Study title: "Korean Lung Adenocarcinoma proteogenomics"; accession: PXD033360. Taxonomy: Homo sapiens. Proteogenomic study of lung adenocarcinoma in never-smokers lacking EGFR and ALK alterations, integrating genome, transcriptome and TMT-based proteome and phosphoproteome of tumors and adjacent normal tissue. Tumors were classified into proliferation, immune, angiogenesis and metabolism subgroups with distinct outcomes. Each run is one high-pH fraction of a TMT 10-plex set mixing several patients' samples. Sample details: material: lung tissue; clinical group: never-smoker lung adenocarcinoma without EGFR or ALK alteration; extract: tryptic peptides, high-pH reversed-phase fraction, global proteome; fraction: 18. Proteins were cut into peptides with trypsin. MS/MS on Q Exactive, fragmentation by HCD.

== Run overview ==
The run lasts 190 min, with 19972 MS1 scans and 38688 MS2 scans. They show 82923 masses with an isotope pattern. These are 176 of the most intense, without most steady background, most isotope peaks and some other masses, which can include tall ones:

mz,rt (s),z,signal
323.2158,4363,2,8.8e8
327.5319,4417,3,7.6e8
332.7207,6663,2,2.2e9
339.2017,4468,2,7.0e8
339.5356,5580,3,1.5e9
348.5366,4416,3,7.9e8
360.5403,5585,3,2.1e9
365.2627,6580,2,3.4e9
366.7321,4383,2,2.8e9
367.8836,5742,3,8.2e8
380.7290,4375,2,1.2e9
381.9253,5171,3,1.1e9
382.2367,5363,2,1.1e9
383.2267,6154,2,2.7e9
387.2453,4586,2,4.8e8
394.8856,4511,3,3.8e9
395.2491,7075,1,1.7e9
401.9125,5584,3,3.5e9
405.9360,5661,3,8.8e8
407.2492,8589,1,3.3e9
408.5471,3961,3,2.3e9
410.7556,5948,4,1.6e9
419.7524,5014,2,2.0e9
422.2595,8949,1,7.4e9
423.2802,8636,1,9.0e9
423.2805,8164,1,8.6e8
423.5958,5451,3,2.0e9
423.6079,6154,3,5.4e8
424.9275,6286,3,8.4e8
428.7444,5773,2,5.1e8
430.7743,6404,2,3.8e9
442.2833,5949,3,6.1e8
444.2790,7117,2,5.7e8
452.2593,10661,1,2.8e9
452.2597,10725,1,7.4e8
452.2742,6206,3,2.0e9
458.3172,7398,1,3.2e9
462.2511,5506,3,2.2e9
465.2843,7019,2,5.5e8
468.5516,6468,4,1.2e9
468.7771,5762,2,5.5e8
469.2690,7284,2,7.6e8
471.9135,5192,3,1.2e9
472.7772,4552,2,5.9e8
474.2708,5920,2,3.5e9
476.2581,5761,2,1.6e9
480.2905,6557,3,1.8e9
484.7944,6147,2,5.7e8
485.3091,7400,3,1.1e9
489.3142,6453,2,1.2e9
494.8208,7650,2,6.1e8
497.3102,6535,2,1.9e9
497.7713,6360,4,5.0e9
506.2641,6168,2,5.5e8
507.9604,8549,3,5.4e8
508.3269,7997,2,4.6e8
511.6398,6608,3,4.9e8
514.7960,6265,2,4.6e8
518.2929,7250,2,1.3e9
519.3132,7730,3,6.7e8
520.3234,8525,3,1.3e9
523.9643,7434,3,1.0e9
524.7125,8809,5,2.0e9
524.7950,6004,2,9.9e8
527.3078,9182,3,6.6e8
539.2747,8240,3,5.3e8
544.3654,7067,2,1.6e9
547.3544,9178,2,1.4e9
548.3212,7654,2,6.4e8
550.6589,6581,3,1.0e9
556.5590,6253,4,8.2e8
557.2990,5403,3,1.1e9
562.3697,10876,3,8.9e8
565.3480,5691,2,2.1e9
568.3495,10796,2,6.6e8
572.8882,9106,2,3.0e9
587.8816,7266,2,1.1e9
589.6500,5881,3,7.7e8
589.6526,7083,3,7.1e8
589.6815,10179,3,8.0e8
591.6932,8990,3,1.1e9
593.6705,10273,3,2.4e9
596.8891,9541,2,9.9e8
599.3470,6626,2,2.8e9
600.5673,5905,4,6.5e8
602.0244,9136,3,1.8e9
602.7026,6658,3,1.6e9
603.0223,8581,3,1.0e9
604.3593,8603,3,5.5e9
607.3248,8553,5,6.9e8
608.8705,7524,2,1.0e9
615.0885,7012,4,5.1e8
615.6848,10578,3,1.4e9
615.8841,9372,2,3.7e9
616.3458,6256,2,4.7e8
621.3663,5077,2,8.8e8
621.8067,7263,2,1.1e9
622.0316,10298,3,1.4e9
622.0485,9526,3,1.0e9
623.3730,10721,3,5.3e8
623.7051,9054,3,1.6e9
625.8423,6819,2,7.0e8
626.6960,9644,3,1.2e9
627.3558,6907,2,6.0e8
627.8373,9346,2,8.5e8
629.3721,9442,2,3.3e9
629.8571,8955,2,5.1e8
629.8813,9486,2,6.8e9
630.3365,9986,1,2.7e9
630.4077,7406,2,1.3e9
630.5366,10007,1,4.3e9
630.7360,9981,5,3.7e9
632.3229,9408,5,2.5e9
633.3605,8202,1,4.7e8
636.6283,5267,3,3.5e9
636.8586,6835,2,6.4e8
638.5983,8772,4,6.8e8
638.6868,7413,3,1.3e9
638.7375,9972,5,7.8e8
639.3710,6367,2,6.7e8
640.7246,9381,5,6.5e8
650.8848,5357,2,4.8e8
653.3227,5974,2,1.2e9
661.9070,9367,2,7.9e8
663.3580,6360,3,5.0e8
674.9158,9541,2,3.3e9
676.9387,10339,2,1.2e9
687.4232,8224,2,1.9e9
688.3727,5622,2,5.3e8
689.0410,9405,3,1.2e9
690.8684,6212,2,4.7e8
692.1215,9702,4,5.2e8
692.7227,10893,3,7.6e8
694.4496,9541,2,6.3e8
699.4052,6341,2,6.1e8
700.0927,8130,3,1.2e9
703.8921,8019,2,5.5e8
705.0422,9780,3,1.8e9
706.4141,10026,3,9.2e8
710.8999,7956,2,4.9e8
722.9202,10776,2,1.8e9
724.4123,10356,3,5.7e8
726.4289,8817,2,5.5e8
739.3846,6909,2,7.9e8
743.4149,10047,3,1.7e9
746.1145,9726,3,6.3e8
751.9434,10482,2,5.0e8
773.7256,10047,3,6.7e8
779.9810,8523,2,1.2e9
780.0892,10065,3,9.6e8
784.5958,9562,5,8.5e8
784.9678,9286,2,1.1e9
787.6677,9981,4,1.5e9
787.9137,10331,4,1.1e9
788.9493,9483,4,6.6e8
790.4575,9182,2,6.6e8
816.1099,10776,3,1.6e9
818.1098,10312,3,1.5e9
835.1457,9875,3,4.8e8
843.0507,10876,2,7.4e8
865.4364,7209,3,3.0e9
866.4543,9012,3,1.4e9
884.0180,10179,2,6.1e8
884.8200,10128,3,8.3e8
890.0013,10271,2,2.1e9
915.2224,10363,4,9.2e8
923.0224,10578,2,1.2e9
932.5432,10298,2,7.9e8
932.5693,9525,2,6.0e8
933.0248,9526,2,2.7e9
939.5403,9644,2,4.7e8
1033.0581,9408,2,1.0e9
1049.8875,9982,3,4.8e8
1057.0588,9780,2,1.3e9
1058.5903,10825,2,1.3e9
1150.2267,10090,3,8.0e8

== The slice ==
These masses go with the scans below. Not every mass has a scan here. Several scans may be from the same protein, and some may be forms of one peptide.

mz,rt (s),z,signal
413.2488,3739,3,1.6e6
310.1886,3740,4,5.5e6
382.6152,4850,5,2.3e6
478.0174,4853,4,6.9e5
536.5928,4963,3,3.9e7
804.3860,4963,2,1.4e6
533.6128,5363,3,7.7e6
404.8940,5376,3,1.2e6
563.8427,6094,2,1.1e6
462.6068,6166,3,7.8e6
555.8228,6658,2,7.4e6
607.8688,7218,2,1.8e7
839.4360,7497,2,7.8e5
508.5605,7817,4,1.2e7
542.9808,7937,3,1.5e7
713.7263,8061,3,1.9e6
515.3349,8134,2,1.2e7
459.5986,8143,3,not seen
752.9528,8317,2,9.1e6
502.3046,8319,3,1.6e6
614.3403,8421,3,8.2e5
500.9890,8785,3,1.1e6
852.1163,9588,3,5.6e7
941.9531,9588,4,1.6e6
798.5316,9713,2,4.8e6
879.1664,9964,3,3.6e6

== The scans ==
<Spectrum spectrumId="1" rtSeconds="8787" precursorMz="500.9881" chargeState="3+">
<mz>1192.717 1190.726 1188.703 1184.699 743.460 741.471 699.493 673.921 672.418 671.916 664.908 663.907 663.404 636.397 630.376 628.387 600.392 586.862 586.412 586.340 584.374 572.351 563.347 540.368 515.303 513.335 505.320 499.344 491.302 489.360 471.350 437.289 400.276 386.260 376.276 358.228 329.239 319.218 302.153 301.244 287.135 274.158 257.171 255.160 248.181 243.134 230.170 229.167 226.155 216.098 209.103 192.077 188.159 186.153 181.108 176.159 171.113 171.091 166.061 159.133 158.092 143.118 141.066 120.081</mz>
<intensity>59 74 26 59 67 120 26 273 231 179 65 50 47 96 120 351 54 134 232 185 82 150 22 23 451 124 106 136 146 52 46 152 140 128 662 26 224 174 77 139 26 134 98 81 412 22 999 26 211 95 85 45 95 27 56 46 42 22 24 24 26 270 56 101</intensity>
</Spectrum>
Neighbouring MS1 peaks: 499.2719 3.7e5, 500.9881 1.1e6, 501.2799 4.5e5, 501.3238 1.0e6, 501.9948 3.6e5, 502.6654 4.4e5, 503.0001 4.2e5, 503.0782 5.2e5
Peak assignments:
230.170	tag ion
301.244	a1
329.239	b1
376.276	y1
386.260	b2
437.289	y5²⁺
471.350	a3
491.302	y2
499.344	b3
563.347	b8²⁺
586.862	y8²⁺
600.392	a4
628.387	b4
630.376	y3-NH3
741.471	b5
743.460	y4-NH3
Suggested sequence: (+229.16)-VGLELLRDK(+229.16)
Estimated probability: 0.99
Close rivals: none

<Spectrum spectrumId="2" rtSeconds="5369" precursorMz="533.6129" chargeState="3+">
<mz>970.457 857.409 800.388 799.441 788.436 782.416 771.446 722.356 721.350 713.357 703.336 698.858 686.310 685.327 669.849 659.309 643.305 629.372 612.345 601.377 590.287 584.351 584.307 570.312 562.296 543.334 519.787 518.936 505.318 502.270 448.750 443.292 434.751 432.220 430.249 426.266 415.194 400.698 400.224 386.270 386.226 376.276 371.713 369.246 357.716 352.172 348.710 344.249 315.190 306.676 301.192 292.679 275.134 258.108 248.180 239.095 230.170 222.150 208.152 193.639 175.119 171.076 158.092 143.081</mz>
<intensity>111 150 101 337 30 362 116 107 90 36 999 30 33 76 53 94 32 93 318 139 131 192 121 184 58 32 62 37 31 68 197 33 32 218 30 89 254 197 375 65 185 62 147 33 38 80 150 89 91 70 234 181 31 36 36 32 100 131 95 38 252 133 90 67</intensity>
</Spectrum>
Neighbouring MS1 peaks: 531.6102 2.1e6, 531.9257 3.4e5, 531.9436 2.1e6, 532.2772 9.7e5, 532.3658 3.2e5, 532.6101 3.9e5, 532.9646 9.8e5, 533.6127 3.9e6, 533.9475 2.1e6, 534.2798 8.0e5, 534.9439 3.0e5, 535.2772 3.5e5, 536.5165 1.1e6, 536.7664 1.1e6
Peak assignments:
143.081	int. P(+15.99)G-CO
158.092	y1-NH3
171.076	int. P(+15.99)G
175.119	y1
193.639	b1²⁺
222.150	b2²⁺
230.170	tag ion
258.108	int. P(+15.99)GS
306.676	b3-NH3²⁺
315.190	b3²⁺
352.172	y7²⁺
371.713	b4²⁺
386.270	b1
400.224	b5²⁺
400.698	y8²⁺
415.194	y4-NH3
426.266	b2-NH3
432.220	y4
443.292	b2
448.750	b6²⁺
584.307	b9²⁺
590.287	y6
601.377	a3
612.345	b3-NH3
629.372	b3
685.327	y7-H2O
686.310	y7-NH3
703.336	y7
771.446	a5
782.416	b5-NH3
799.441	b5
800.388	y8
857.409	y9
970.457	y10
Suggested sequence: (+229.16)-RGWP(+15.99)GPP(+15.99)GTP(+15.99)GSR
Estimated probability: 0.75
Close rivals: none

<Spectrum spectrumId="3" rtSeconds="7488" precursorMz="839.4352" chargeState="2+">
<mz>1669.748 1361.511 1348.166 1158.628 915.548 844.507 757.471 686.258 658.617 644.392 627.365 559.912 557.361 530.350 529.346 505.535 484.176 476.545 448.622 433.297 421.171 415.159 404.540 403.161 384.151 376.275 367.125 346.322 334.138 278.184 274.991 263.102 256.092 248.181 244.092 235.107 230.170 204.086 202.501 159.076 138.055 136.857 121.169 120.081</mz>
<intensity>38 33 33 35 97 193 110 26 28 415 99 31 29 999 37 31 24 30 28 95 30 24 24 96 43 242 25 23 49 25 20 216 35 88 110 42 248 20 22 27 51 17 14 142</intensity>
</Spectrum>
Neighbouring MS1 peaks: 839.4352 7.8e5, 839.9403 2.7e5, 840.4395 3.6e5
Peak assignments:
120.081	immonium F
159.076	int. AS
230.170	tag ion
235.107	a2
244.092	int. DQ
263.102	b2
334.138	b3
376.275	y1
403.161	b4-H2O
421.171	b4
433.297	y2
530.350	y3
627.365	y4-NH3
644.392	y4
757.471	y5
844.507	y6
915.548	y7
1158.628	y9
Suggested sequence: FDASVDQASINPGK(+229.16)
Estimated probability: 0.99
Close rivals: none

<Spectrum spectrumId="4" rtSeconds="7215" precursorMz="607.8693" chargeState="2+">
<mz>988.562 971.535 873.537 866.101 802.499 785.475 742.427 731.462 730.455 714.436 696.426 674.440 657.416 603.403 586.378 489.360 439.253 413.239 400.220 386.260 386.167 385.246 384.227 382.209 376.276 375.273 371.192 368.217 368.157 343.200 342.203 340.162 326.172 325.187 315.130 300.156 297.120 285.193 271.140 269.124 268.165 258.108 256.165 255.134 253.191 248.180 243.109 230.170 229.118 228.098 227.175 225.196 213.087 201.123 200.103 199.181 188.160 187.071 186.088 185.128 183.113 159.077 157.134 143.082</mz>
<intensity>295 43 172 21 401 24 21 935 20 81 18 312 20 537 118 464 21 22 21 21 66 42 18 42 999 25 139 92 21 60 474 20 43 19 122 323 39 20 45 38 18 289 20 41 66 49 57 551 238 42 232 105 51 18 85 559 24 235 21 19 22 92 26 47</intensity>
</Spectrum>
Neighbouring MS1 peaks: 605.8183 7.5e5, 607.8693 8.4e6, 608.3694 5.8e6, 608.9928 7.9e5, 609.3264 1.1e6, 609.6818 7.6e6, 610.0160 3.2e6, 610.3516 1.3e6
Peak assignments:
143.082	int. AA
159.077	int. DA-CO
186.088	int. AN
187.071	int. DA
199.181	a2
200.103	int. AAG
201.123	int. LD-CO
227.175	b2
229.118	int. LD
230.170	tag ion
243.109	int. GAN
258.108	int. DAA
271.140	int. AAGA
300.156	int. LDA
315.130	int. DAAG
342.203	b3
371.192	int. LDAA
376.276	y1
385.246	a4
413.239	b4
489.360	y2
586.378	y3-NH3
603.403	y3
657.416	y4-NH3
674.440	y4
714.436	y5-NH3
731.462	y5
785.475	y6-NH3
802.499	y6
873.537	y7
971.535	y8-NH3
988.562	y8
Suggested sequence: ILDAAGANLK(+229.16)
Estimated probability: 0.99
Close rivals: none

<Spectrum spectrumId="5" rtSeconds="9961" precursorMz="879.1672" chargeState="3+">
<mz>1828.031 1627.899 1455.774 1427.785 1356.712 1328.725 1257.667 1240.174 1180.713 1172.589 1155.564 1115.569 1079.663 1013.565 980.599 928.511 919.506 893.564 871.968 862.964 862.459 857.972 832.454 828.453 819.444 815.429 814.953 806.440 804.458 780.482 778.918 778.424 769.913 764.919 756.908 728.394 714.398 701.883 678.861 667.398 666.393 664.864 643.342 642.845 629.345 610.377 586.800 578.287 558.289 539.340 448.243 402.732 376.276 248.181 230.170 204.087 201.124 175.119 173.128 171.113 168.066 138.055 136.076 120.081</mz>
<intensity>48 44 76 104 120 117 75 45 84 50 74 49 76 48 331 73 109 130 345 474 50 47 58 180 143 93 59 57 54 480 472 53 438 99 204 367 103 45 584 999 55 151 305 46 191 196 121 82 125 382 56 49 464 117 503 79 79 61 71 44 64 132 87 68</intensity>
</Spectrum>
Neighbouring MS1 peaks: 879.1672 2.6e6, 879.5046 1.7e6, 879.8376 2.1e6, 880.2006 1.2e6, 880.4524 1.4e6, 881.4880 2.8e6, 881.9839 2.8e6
Peak assignments:
136.076	immonium Y
171.113	int. GL
173.128	int. VT-CO
201.124	int. VT
230.170	tag ion
376.276	y1
448.243	b2
539.340	y2
558.289	b8²⁺
578.287	b9-NH3²⁺
586.800	b9²⁺
610.377	y3
643.342	b10²⁺
667.398	y4
678.861	b11²⁺
728.394	b12²⁺
769.913	b13-H2O²⁺
778.918	b13²⁺
780.482	y5
804.458	a5
815.429	b5-NH3
819.444	b14-H2O²⁺
828.453	b14²⁺
832.454	b5
862.964	b15-H2O²⁺
871.968	b15²⁺
893.564	y6
919.506	b16-H2O²⁺
928.511	b16²⁺
980.599	y7
1013.565	b18²⁺
1079.663	y8
1115.569	b8
1155.564	b9-NH3
1172.589	b9
1180.713	y9
1328.725	a11
1356.712	b11
1427.785	a12
1455.774	b12
Suggested sequence: (+229.16)-SMVREPGEGLAVTVSLIGAYK(+229.16)
Estimated probability: 0.99
Close rivals: none

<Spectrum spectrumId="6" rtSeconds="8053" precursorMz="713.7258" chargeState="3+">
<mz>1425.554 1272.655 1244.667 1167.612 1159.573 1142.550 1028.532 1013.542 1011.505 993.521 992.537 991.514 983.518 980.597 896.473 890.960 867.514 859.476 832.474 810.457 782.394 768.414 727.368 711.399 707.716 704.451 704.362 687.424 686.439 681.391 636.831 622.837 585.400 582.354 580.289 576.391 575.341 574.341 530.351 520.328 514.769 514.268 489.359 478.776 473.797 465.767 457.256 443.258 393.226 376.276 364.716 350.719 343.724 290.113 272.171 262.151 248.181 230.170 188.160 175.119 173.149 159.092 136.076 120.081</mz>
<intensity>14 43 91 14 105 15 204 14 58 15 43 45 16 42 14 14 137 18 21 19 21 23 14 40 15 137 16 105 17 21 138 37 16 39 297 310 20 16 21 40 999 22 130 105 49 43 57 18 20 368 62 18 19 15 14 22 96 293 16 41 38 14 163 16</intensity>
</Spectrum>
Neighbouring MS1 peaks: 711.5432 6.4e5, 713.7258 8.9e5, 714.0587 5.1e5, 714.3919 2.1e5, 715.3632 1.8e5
Peak assignments:
136.076	immonium Y
230.170	tag ion
343.724	y4-H2O²⁺
364.716	b4²⁺
376.276	y1
393.226	b5²⁺
457.256	b6²⁺
489.359	y2
514.268	y11³⁺
514.769	b7²⁺
576.391	y3
580.289	b8²⁺
582.354	b3-NH3
636.831	b9²⁺
686.439	y4-H2O
687.424	y4-NH3
704.451	y4
707.716	parent-H2O³⁺
711.399	b4-NH3
768.414	b5-NH3
782.394	b11²⁺
867.514	y5
896.473	b6-NH3
980.597	y6
1011.505	b7-NH3
1028.532	b7
1142.550	b8-NH3
1159.573	b8
1244.667	a9
1272.655	b9
Suggested sequence: (+229.16)-RNVEGQDMLYQSLK(+229.16)
Estimated probability: 0.99
Close rivals: none

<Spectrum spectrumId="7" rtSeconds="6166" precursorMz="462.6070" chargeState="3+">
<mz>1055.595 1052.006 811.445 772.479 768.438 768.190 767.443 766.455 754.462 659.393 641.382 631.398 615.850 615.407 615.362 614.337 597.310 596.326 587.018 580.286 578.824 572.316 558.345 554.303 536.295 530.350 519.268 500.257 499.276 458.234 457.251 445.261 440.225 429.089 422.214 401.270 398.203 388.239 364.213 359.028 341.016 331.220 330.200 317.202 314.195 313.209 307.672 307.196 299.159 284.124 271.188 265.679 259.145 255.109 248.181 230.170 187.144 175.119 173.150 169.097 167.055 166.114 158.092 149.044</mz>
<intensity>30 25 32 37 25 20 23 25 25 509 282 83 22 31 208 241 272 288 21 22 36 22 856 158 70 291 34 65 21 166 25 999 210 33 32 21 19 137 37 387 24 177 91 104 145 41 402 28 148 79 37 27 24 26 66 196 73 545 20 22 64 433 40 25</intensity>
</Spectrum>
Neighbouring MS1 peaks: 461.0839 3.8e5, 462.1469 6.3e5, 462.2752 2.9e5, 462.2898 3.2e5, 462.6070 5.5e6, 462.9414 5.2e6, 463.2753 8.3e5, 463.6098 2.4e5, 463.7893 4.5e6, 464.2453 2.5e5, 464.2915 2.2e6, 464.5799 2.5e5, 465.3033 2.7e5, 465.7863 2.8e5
Peak assignments:
158.092	y1-NH3
166.114	y2²⁺
169.097	int. PA
175.119	y1
230.170	tag ion
259.145	y4²⁺
284.124	int. PAD
299.159	y5-NH3²⁺
307.672	y5²⁺
313.209	y2-H2O
314.195	y2-NH3
317.202	b1
331.220	y2
364.213	y6²⁺
388.239	b2
440.225	int. PADR
445.261	b3
499.276	y4-H2O
500.257	y4-NH3
530.350	a4
558.345	b4
596.326	y5-H2O
597.310	y5-NH3
614.337	y5
631.398	a5
641.382	b5-H2O
659.393	b5
754.462	b6-H2O
772.479	b6
811.445	y7-NH3
1055.595	b9
Suggested sequence: (+229.16)-SAGITLPADRR
Estimated probability: 0.99
Close rivals: none

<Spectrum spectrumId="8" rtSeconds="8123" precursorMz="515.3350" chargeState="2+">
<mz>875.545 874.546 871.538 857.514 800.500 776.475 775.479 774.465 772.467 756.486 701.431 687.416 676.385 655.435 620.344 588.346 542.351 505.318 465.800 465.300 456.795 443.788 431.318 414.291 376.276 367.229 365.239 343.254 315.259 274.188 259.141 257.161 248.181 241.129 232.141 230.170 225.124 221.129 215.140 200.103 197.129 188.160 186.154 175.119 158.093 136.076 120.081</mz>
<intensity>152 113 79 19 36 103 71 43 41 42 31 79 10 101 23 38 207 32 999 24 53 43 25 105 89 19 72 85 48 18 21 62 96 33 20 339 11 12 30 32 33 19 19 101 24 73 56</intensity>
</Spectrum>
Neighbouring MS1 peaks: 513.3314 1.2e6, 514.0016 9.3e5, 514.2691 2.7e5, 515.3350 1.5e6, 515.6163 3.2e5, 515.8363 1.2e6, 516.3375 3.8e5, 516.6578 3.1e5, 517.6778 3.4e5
Peak assignments:
230.170	tag ion
257.161	y2-NH3
274.188	y2
315.259	a1
343.254	b1
414.291	b2
456.795	b6²⁺
542.351	b3
655.435	b4
687.416	y6
756.486	b5
Suggested sequence: (+229.16)-LAQLTRV
Estimated probability: 0.80
Close rivals: none

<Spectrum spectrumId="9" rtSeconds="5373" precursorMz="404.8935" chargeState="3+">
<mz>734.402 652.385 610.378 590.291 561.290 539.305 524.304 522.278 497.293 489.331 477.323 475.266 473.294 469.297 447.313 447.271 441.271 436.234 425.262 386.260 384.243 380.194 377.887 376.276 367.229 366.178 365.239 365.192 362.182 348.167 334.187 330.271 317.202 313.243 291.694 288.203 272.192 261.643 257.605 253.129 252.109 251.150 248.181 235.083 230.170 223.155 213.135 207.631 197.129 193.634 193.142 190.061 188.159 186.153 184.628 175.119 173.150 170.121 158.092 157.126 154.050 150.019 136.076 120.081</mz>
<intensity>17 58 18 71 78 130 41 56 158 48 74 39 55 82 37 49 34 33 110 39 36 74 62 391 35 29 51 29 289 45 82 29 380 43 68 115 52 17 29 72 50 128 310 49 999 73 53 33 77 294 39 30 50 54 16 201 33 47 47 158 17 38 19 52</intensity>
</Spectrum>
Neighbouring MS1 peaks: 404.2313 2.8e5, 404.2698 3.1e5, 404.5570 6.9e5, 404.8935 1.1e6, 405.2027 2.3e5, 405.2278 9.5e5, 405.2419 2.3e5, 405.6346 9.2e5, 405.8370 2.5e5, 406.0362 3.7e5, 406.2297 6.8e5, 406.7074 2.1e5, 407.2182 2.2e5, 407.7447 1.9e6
Peak assignments:
158.092	y1-NH3
175.119	y1
213.135	y3²⁺
230.170	tag ion
261.643	y4-NH3²⁺
288.203	y2
317.202	b1
365.192	int. LNH
386.260	a2
425.262	y3
497.293	b3-CH4SO
522.278	y4-NH3
539.305	y4
561.290	b3
610.378	b4-CH4SO
652.385	y5
Suggested sequence: (+229.16)-SPM(+15.99)LNHLR
Estimated probability: 0.99
Close rivals: none

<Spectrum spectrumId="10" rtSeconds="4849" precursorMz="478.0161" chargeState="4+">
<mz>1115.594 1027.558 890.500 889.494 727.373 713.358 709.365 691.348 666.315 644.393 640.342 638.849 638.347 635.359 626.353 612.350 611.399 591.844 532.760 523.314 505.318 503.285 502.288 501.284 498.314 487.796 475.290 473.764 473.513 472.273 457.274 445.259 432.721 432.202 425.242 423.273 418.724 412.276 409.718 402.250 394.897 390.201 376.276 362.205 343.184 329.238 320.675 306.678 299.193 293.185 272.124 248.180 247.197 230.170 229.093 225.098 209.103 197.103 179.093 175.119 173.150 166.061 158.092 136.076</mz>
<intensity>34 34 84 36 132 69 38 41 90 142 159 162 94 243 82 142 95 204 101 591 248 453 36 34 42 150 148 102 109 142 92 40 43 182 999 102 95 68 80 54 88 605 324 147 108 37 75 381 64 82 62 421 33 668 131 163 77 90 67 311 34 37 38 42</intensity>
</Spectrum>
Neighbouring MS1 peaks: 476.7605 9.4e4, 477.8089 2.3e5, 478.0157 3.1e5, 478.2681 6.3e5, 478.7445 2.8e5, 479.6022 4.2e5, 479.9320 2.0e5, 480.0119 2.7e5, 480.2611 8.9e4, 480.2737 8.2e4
Peak assignments:
197.103	int. HS-CO
209.103	int. HA
225.098	int. HS
230.170	tag ion
272.124	int. AEA
320.675	b3²⁺
362.205	a1
376.276	y1
390.201	b1
394.897	y8³⁺
423.273	y5²⁺
432.721	b5²⁺
473.513	parent-H2O⁴⁺
473.764	parent-NH3⁴⁺
475.290	a2
487.796	y6²⁺
503.285	b2
505.318	y2
523.314	y7²⁺
532.760	b7²⁺
591.844	y8²⁺
612.350	a3
626.353	y9-H2O²⁺
635.359	y9²⁺
640.342	b3
644.393	y3-NH3
709.365	b4-H2O
727.373	b4
Suggested sequence: (+229.16)-C(+57.02)LHSHAEALREK(+229.16)
Estimated probability: 0.99
Close rivals: none

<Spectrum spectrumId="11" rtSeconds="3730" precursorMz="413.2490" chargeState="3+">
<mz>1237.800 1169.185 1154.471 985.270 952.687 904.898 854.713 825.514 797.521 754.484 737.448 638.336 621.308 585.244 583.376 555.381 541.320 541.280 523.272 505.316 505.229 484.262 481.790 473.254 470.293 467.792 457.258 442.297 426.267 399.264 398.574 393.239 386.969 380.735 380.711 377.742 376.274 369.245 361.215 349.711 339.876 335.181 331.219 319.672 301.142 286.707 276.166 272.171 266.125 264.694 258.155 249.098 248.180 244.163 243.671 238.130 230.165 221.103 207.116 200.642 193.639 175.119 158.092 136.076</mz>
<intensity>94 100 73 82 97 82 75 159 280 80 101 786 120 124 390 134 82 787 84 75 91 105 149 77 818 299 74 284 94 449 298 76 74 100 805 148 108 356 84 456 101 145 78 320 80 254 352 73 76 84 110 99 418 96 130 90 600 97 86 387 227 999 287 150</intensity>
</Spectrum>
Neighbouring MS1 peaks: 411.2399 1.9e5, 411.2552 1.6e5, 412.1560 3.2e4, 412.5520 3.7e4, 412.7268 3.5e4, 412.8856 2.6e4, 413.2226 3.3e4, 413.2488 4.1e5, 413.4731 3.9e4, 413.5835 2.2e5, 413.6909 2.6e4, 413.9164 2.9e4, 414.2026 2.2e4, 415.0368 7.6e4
Peak assignments:
158.092	y1-NH3
175.119	y1
193.639	b1²⁺
207.116	y3²⁺
244.163	b2²⁺
258.155	y2-H2O
266.125	int. GAH
276.166	y2
319.672	y6²⁺
377.742	b5²⁺
470.293	b2-NH3
481.790	b7²⁺
484.262	y4
523.272	y5-H2O
541.280	y5
583.376	b3-NH3
621.308	y6-NH3
638.336	y6
737.448	b5-NH3
754.484	b5
797.521	a6
825.514	b6
Suggested sequence: (+229.16)-RTLPGAHTR
Estimated probability: 0.99
Close rivals: none

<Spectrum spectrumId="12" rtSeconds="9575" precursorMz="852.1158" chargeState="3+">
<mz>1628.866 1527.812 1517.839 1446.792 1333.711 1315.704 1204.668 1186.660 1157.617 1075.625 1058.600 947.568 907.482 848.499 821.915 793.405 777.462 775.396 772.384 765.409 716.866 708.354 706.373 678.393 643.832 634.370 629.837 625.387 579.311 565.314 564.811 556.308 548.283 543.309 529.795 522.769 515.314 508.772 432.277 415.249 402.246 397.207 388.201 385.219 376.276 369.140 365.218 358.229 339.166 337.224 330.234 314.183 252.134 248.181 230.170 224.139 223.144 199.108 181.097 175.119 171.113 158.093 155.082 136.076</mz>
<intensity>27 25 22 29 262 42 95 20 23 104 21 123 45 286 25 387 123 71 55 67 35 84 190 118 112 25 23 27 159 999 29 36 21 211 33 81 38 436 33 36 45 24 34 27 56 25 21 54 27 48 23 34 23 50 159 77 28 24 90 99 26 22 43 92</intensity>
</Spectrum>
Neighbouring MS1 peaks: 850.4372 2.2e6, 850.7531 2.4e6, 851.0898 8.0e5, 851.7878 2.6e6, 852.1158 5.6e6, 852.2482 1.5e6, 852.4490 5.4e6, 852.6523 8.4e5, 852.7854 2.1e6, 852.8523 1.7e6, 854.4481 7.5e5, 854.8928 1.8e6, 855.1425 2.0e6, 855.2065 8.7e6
Peak assignments:
136.076	immonium Y
158.093	y1-NH3
171.113	int. VA
175.119	y1
230.170	tag ion
314.183	y3-NH3
330.234	a1
358.229	b1
385.219	y4-NH3
402.246	y4
415.249	b2
515.314	a3
543.309	b3
548.283	y5-NH3
565.314	y5
678.393	y6
706.373	b4
765.409	a5
775.396	b5-H2O
777.462	y7
793.405	b5
848.499	y8
947.568	y9
1058.600	y10-NH3
1075.625	y10
1157.617	b9-CH4SO
1186.660	y11-H2O
1204.668	y11
1315.704	y12-H2O
1333.711	y12
1446.792	y13
1517.839	y14
Suggested sequence: (+229.16)-QGQYSPM(+15.99)AIEEQVAVIYAGVR
Estimated probability: 0.90
Close rivals: none

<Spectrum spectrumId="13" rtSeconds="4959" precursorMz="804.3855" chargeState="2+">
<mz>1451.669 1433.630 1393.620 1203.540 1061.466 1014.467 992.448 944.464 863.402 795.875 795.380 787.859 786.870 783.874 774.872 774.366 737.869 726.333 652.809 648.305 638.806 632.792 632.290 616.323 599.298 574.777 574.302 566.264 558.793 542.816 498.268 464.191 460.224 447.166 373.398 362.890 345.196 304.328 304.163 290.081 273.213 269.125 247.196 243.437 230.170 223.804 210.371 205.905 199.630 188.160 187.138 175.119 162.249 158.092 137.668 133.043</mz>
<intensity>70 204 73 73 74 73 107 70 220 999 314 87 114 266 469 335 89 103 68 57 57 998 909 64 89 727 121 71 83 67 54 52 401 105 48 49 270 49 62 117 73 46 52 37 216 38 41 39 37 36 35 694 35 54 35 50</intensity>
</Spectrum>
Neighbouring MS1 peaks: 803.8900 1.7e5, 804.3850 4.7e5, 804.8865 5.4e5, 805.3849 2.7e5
Peak assignments:
133.043	immonium C(cam)
158.092	y1-NH3
175.119	y1
230.170	tag ion
290.081	int. C(+57.02)E
304.163	y2
345.196	b1
447.166	y3-NH3
460.224	b2
464.191	y3
566.264	y9-NH3²⁺
574.777	y9²⁺
599.298	b3-NH3
616.323	b3
632.290	y10²⁺
632.792	y10²⁺ iso1
652.809	b9²⁺
795.380	parent-H2O²⁺
795.875	parent-NH3²⁺
863.402	y7
944.464	b6
992.448	y8
1014.467	b7-NH3
Suggested sequence: (+229.16)-DDREAQSIC(+57.02)ER
Estimated probability: 0.99
Close rivals: none

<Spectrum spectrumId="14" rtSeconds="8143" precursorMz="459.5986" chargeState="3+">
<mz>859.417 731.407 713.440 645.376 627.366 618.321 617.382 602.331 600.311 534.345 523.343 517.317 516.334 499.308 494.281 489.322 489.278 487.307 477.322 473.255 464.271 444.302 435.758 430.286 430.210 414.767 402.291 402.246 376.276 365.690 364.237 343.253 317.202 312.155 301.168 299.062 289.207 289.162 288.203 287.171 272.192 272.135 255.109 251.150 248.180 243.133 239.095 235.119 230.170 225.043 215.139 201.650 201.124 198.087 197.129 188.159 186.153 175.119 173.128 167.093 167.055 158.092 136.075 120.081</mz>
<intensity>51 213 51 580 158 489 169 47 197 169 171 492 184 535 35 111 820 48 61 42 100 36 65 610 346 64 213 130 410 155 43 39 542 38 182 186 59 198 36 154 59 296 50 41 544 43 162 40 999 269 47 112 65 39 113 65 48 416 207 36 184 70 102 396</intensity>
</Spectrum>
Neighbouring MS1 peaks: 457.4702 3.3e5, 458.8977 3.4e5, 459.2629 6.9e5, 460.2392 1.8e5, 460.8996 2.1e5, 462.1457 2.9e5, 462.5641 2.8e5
Peak assignments:
158.092	y1-NH3
173.128	int. IS-CO
175.119	y1
201.124	int. IS
215.139	int. LE-CO
230.170	tag ion
243.133	int. LE
272.135	y2-NH3
289.162	y2
289.207	a1
317.202	b1
402.246	y3
402.291	a2
430.286	b2
489.278	y4
489.322	a3
499.308	b3-H2O
517.317	b3
600.311	y5-H2O
617.382	a4
618.321	y5
627.366	b4-H2O
645.376	b4
731.407	y6
Suggested sequence: (+229.16)-SISQLESLNR as its M+1 isotope
Estimated probability: 0.99
Close rivals: none

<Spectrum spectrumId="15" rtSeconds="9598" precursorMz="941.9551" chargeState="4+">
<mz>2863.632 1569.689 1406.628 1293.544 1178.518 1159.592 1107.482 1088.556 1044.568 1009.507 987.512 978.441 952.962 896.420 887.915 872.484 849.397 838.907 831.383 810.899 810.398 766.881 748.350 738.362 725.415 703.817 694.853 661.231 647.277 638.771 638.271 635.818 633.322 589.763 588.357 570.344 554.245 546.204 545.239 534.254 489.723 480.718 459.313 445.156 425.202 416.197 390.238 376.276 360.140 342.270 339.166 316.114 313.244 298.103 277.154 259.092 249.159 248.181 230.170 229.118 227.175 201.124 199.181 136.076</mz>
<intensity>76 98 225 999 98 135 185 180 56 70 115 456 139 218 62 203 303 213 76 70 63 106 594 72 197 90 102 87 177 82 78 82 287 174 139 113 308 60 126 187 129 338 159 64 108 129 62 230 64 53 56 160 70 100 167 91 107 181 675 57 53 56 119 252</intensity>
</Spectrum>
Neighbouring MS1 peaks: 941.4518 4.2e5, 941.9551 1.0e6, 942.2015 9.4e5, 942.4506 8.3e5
Peak assignments:
136.076	immonium Y
230.170	tag ion
298.103	int. EAD-H2O
316.114	int. EAD
360.140	int. TEE
376.276	y1
390.238	int. IYL
445.156	int. EEAD
459.313	y2-CH4SO
534.254	b3
588.357	y3-CH4SO
633.322	b4
725.415	y4-CH4SO
748.350	b5
831.383	b6-H2O
849.397	b6
872.484	y5-CH4SO
978.441	b7
987.512	y6-CH4SO
1088.556	y7-CH4SO
1107.482	b8
1159.592	y8-CH4SO
1178.518	b9
1293.544	b10
1406.628	b11
1569.689	b12
Suggested sequence: (+229.16)-SGC(+57.02)VDTEEADIYLLIDGSGSTQATDFHEM(+15.99)K(+229.16) as its M+1 isotope
Estimated probability: 0.90
Close rivals: none

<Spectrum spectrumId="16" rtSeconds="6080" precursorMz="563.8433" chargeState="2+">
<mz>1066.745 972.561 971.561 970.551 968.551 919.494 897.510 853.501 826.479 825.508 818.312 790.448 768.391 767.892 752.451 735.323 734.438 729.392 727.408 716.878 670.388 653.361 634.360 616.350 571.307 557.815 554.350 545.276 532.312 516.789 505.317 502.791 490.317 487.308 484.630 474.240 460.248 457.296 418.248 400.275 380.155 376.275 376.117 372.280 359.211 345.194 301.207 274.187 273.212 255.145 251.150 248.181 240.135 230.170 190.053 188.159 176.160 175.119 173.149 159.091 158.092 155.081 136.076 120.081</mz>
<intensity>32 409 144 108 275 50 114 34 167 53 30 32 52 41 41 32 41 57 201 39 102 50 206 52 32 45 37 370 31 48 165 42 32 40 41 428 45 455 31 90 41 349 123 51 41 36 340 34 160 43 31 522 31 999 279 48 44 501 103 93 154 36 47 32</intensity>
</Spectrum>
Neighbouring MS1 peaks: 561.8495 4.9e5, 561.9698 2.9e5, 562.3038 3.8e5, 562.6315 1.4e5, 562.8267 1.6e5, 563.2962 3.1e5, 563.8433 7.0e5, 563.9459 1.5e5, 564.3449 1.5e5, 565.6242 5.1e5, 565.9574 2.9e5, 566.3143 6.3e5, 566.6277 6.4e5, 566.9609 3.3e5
Peak assignments:
158.092	y1-NH3
175.119	y1
230.170	tag ion
273.212	a1
274.187	y2
301.207	b1
372.280	a2
400.275	b2
457.296	b3
653.361	y6-NH3
670.388	y6
727.408	y7
825.508	a7
826.479	y8
853.501	b7
Suggested sequence: (+229.16)-AVGEPGLVR
Estimated probability: 0.80
Close rivals: (+229.16)-AVGPEGLVR (0.15)
The order of two neighbouring residues is in doubt.

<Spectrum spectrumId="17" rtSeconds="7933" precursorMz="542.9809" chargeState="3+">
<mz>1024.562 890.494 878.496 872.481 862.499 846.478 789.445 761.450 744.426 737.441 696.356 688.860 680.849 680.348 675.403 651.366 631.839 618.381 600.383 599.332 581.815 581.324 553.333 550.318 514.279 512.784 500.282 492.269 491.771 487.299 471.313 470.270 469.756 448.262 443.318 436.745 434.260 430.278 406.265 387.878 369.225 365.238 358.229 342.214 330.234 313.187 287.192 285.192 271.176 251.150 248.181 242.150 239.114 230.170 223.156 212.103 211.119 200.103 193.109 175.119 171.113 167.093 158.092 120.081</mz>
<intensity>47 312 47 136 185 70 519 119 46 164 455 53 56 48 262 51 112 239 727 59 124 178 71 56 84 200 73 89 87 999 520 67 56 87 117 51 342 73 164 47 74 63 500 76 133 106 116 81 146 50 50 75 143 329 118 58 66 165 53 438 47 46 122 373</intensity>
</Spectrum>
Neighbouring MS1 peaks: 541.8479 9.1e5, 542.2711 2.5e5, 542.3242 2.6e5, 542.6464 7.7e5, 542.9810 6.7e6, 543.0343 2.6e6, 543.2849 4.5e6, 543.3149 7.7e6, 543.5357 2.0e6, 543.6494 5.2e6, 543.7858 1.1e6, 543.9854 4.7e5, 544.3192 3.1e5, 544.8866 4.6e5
Peak assignments:
120.081	immonium F
158.092	y1-NH3
171.113	int. IG
175.119	y1
200.103	int. GAA
211.119	int. TH-CO
223.156	int. HI-CO
230.170	tag ion
239.114	int. TH
242.150	int. IGA
251.150	int. HI
271.176	y2-NH3
313.187	int. IGAA
330.234	a1
342.214	y3-NH3
358.229	b1
369.225	y7²⁺
430.278	y4
443.318	a2
470.270	y5-NH3
471.313	b2
487.299	y5
514.279	b7²⁺
599.332	b9²⁺
600.383	y6
618.381	b3
675.403	b4
737.441	y7
761.450	a5
789.445	b5
862.499	a6
872.481	b6-H2O
890.494	b6
Suggested sequence: (+229.16)-QIFGNTHIGAALR
Estimated probability: 0.99
Close rivals: none

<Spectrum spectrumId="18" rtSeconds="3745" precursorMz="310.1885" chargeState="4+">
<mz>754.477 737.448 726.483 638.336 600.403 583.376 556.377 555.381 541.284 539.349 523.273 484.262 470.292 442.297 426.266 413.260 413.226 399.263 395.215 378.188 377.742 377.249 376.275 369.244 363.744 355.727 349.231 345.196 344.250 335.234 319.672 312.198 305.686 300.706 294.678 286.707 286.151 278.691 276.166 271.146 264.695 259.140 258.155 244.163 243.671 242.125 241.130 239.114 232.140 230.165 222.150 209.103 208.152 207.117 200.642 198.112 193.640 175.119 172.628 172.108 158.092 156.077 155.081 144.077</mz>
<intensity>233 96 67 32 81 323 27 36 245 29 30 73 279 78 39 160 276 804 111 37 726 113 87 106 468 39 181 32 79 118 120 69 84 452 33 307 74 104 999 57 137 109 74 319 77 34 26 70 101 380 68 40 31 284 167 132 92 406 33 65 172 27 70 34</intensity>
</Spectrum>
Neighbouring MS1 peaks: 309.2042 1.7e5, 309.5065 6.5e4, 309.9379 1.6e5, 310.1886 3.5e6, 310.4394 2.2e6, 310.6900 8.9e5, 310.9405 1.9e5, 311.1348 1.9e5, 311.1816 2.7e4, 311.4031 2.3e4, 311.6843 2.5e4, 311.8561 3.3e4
Same neutral mass as scan 11, at another charge and at about the same time. Recurring here: scan 11's b5²⁺, y1, y2, y3²⁺, y4, y5, y6 and y6²⁺.
Peak assignments:
155.081	int. PG
158.092	y1-NH3
175.119	y1
193.640	b1²⁺
198.112	y3-H2O²⁺
207.117	y3²⁺
209.103	int. AH
239.114	int. HT
244.163	b2²⁺
258.155	y2-H2O
259.140	y2-NH3
271.146	y5²⁺
276.166	y2
300.706	b3²⁺
305.686	parent-H2O⁴⁺
319.672	y6²⁺
349.231	b4²⁺
377.742	b5²⁺
395.215	y3-H2O
413.226	y3
413.260	b6²⁺
470.292	b2-NH3
484.262	y4
523.273	y5-H2O
541.284	y5
583.376	b3-NH3
600.403	b3
638.336	y6
726.483	a5
737.448	b5-NH3
754.477	b5
Suggested sequence: (+229.16)-RTLPGAHTR
Estimated probability: 0.99
Close rivals: none

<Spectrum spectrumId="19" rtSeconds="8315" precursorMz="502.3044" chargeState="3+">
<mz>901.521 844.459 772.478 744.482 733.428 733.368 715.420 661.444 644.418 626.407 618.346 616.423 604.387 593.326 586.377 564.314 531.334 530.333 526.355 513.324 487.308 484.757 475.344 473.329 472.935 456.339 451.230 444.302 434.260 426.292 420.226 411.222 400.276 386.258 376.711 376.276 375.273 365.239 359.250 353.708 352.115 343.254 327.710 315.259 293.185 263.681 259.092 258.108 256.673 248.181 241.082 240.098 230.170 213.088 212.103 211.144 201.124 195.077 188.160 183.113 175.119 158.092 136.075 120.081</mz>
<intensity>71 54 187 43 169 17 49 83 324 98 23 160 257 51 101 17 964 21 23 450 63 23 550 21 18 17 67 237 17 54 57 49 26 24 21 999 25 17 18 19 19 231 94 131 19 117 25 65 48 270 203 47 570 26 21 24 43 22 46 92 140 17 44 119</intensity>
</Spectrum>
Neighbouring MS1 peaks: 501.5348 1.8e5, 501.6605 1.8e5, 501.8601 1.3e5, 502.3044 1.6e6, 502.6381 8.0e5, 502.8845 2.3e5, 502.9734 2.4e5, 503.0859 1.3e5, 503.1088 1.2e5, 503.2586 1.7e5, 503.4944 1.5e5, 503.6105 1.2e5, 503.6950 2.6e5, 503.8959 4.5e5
Peak assignments:
183.113	int. SL-H2O
201.124	int. SL
230.170	tag ion
240.098	int. QE-H2O
241.082	int. EE-H2O
258.108	int. QE
259.092	int. EE
315.259	a1
343.254	b1
359.250	y1-NH3
376.276	y1
426.292	b2-H2O
444.302	b2
475.344	y2
513.324	b3-H2O
531.334	b3
586.377	y3-H2O
604.387	y3
616.423	a4
626.407	b4-H2O
644.418	b4
715.420	y4-H2O
733.428	y4
744.482	a5
772.478	b5
844.459	y5-NH3
901.521	b6
Suggested sequence: (+229.16)-ITSLQEEVK(+229.16)
Estimated probability: 0.99
Close rivals: none

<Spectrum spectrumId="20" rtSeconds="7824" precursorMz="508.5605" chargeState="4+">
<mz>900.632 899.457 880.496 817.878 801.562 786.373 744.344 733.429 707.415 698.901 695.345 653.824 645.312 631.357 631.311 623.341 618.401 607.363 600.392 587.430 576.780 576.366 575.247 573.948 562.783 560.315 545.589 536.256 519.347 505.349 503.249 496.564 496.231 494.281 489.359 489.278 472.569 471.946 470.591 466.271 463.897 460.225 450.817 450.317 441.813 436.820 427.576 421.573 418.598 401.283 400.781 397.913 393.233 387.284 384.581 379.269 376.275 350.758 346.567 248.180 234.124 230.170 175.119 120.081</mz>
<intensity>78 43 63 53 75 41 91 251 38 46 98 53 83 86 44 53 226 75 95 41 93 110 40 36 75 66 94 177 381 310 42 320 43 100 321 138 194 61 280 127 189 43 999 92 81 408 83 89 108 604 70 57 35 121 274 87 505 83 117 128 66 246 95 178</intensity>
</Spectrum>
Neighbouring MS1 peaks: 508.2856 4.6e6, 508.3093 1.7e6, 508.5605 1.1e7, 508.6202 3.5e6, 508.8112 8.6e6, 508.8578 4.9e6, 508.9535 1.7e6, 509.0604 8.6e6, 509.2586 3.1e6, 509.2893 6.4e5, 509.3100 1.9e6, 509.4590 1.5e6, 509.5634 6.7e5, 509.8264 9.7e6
Peak assignments:
120.081	immonium F
230.170	tag ion
346.567	b5³⁺
350.758	b2²⁺
376.275	y1
384.581	b6³⁺
401.283	b3²⁺
441.813	b4-H2O²⁺
450.817	b4²⁺
471.946	b8³⁺
489.359	y2
519.347	b5²⁺
576.366	b6²⁺
587.430	b1
600.392	y3-H2O
618.401	y3
698.901	b8-NH3²⁺
707.415	b8²⁺
733.429	y4
801.562	b3
880.496	y5
900.632	b4
Suggested sequence: (+229.16)-K(+229.16)LTVHNFDELK(+229.16)
Estimated probability: 0.99
Close rivals: none

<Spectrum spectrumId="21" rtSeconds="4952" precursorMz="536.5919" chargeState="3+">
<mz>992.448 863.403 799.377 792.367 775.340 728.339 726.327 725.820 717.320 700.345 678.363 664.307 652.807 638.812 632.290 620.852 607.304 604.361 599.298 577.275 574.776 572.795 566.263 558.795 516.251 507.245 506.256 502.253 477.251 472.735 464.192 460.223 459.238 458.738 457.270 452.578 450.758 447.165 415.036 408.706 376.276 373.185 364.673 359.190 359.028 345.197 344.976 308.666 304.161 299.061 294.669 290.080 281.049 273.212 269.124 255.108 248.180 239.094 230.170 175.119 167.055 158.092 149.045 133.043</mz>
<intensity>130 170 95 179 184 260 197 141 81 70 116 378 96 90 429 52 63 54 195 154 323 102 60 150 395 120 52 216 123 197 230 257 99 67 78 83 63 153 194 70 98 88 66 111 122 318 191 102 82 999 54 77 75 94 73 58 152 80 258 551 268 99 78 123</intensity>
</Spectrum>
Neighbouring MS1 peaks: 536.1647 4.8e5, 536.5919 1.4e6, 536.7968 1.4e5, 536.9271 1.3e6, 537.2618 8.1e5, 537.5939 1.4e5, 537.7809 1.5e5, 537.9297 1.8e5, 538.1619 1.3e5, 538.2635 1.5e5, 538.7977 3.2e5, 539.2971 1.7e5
The same neutral mass as scan 13, at another charge and at about the same time. Recurring here: scan 13's b9²⁺, y1, y2, y3, y7, y8, y9²⁺ and y10²⁺.
Peak assignments:
133.043	immonium C(cam)
158.092	y1-NH3
175.119	y1
230.170	tag ion
290.080	int. C(+57.02)E
304.161	y2
308.666	b3²⁺
345.197	b1
364.673	b4-NH3²⁺
373.185	b4²⁺
408.706	b5²⁺
447.165	y3-NH3
460.223	b2
464.192	y3
472.735	b6²⁺
507.245	b7-H2O²⁺
516.251	b7²⁺
566.263	y9-NH3²⁺
572.795	b8²⁺
574.776	y9²⁺
577.275	y4
599.298	b3-NH3
632.290	y10²⁺
652.807	b9²⁺
664.307	y5
728.339	b4-NH3
775.340	y6-NH3
792.367	y6
799.377	b5-NH3
863.403	y7
992.448	y8
Suggested sequence: (+229.16)-DDREAQSIC(+57.02)ER
Estimated probability: 0.99
Close rivals: none

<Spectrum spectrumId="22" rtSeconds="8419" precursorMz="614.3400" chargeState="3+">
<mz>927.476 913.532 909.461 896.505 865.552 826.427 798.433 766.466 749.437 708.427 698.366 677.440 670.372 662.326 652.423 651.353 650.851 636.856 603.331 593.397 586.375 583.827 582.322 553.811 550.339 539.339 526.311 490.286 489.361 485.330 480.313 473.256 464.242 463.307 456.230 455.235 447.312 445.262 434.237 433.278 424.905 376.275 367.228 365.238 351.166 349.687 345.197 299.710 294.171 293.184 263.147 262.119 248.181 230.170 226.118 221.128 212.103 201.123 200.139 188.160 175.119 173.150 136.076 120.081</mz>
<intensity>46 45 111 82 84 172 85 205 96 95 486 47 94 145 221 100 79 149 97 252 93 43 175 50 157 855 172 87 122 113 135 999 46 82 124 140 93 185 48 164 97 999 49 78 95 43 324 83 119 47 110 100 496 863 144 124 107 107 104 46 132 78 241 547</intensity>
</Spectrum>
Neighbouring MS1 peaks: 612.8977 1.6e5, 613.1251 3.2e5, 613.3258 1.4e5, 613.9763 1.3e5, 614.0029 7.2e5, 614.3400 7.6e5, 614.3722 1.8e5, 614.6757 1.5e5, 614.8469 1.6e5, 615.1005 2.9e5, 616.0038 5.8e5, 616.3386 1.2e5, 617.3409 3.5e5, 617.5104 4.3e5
Peak assignments:
120.081	immonium F
136.076	immonium Y
226.118	int. QP
230.170	tag ion
262.119	int. FN
345.197	b1
376.275	y1
445.262	a2
456.230	b2-NH3
473.256	b2
539.339	y2
652.423	y3
670.372	a4
698.366	b4
749.437	y4-NH3
766.466	y4
798.433	a5
826.427	b5
896.505	y5-NH3
909.461	b6-H2O
913.532	y5
927.476	b6
Suggested sequence: (+229.16)-DQPQQTFNIYK(+229.16) as its M+1 isotope
Estimated probability: 0.99
Close rivals: none

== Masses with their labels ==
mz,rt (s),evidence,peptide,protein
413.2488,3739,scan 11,(+229.16)-RTLPGAHTR,COL6A6
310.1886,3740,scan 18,(+229.16)-RTLPGAHTR,COL6A6
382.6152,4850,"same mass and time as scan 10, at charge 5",(+229.16)-C(+57.02)LHSHAEALREK(+229.16),STAB1
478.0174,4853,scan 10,(+229.16)-C(+57.02)LHSHAEALREK(+229.16),STAB1
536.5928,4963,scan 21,(+229.16)-DDREAQSIC(+57.02)ER,AP2B1 (or a close relative)
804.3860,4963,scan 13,(+229.16)-DDREAQSIC(+57.02)ER,AP2B1 (or a close relative)
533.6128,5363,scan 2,(+229.16)-RGWP(+15.99)GPP(+15.99)GTP(+15.99)GSR (uncertain),"COL6A6, if the peptide is right"
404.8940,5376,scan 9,(+229.16)-SPM(+15.99)LNHLR,COL6A6
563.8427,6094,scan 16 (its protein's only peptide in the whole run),(+229.16)-AVGEPGLVR (uncertain),"SPEG, if the peptide is right (rests on one peptide)"
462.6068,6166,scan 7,(+229.16)-SAGITLPADRR,STAB1
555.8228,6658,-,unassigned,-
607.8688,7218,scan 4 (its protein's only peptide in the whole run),ILDAAGANLK(+229.16),GRHPR (rests on one peptide)
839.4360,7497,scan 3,FDASVDQASINPGK(+229.16),HK3
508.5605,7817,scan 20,(+229.16)-K(+229.16)LTVHNFDELK(+229.16),COL6A6
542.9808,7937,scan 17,(+229.16)-QIFGNTHIGAALR,COL6A6
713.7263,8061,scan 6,(+229.16)-RNVEGQDMLYQSLK(+229.16),AP2B1 (or a close relative)
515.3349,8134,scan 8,(+229.16)-LAQLTRV (uncertain),"HK3, if the peptide is right"
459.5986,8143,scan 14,(+229.16)-SISQLESLNR as its M+1 isotope,ROCK1
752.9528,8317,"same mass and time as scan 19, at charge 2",(+229.16)-ITSLQEEVK(+229.16),ROCK1
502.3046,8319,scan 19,(+229.16)-ITSLQEEVK(+229.16),ROCK1
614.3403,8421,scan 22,(+229.16)-DQPQQTFNIYK(+229.16) as its M+1 isotope,STAB1
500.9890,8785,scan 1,(+229.16)-VGLELLRDK(+229.16),STAB1
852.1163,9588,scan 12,(+229.16)-QGQYSPM(+15.99)AIEEQVAVIYAGVR,ATP5F1A
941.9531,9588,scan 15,(+229.16)-SGC(+57.02)VDTEEADIYLLIDGSGSTQATDFHEM(+15.99)K(+229.16) as its M+1 isotope,COL6A6
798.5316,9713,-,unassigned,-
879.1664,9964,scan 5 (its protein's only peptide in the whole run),(+229.16)-SMVREPGEGLAVTVSLIGAYK(+229.16),PCOLCE (rests on one peptide)

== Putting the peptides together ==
- Scans 1, 7, 10 and 22: 4 peptides of Stabilin-1 (STAB1, Q9NY15). These scans cover residues 467-477, 1010-1020, 1260-1271 and 1585-1593 of its 2570 residues.
- Scans 6, 13 and 21: 2 peptides of AP-2 complex subunit beta (AP2B1, P63010). These scans cover residues 233-243 and 879-892 of its 937 residues. Each could also come from a close relative.
- Scans 9, 11, 15, 17, 18 and 20: 5 peptides of Collagen alpha-6(VI) chain (COL6A6, A6NMZ7). These scans cover residues 88-95, 427-456, 1072-1084, 1155-1165 and 1856-1864 of its 2263 residues. Scan 2 may belong here too.
- Scans 14 and 19: 2 peptides of Rho-associated protein kinase 1 (ROCK1, Q13464). These scans cover residues 574-583 and 631-639 of its 1354 residues.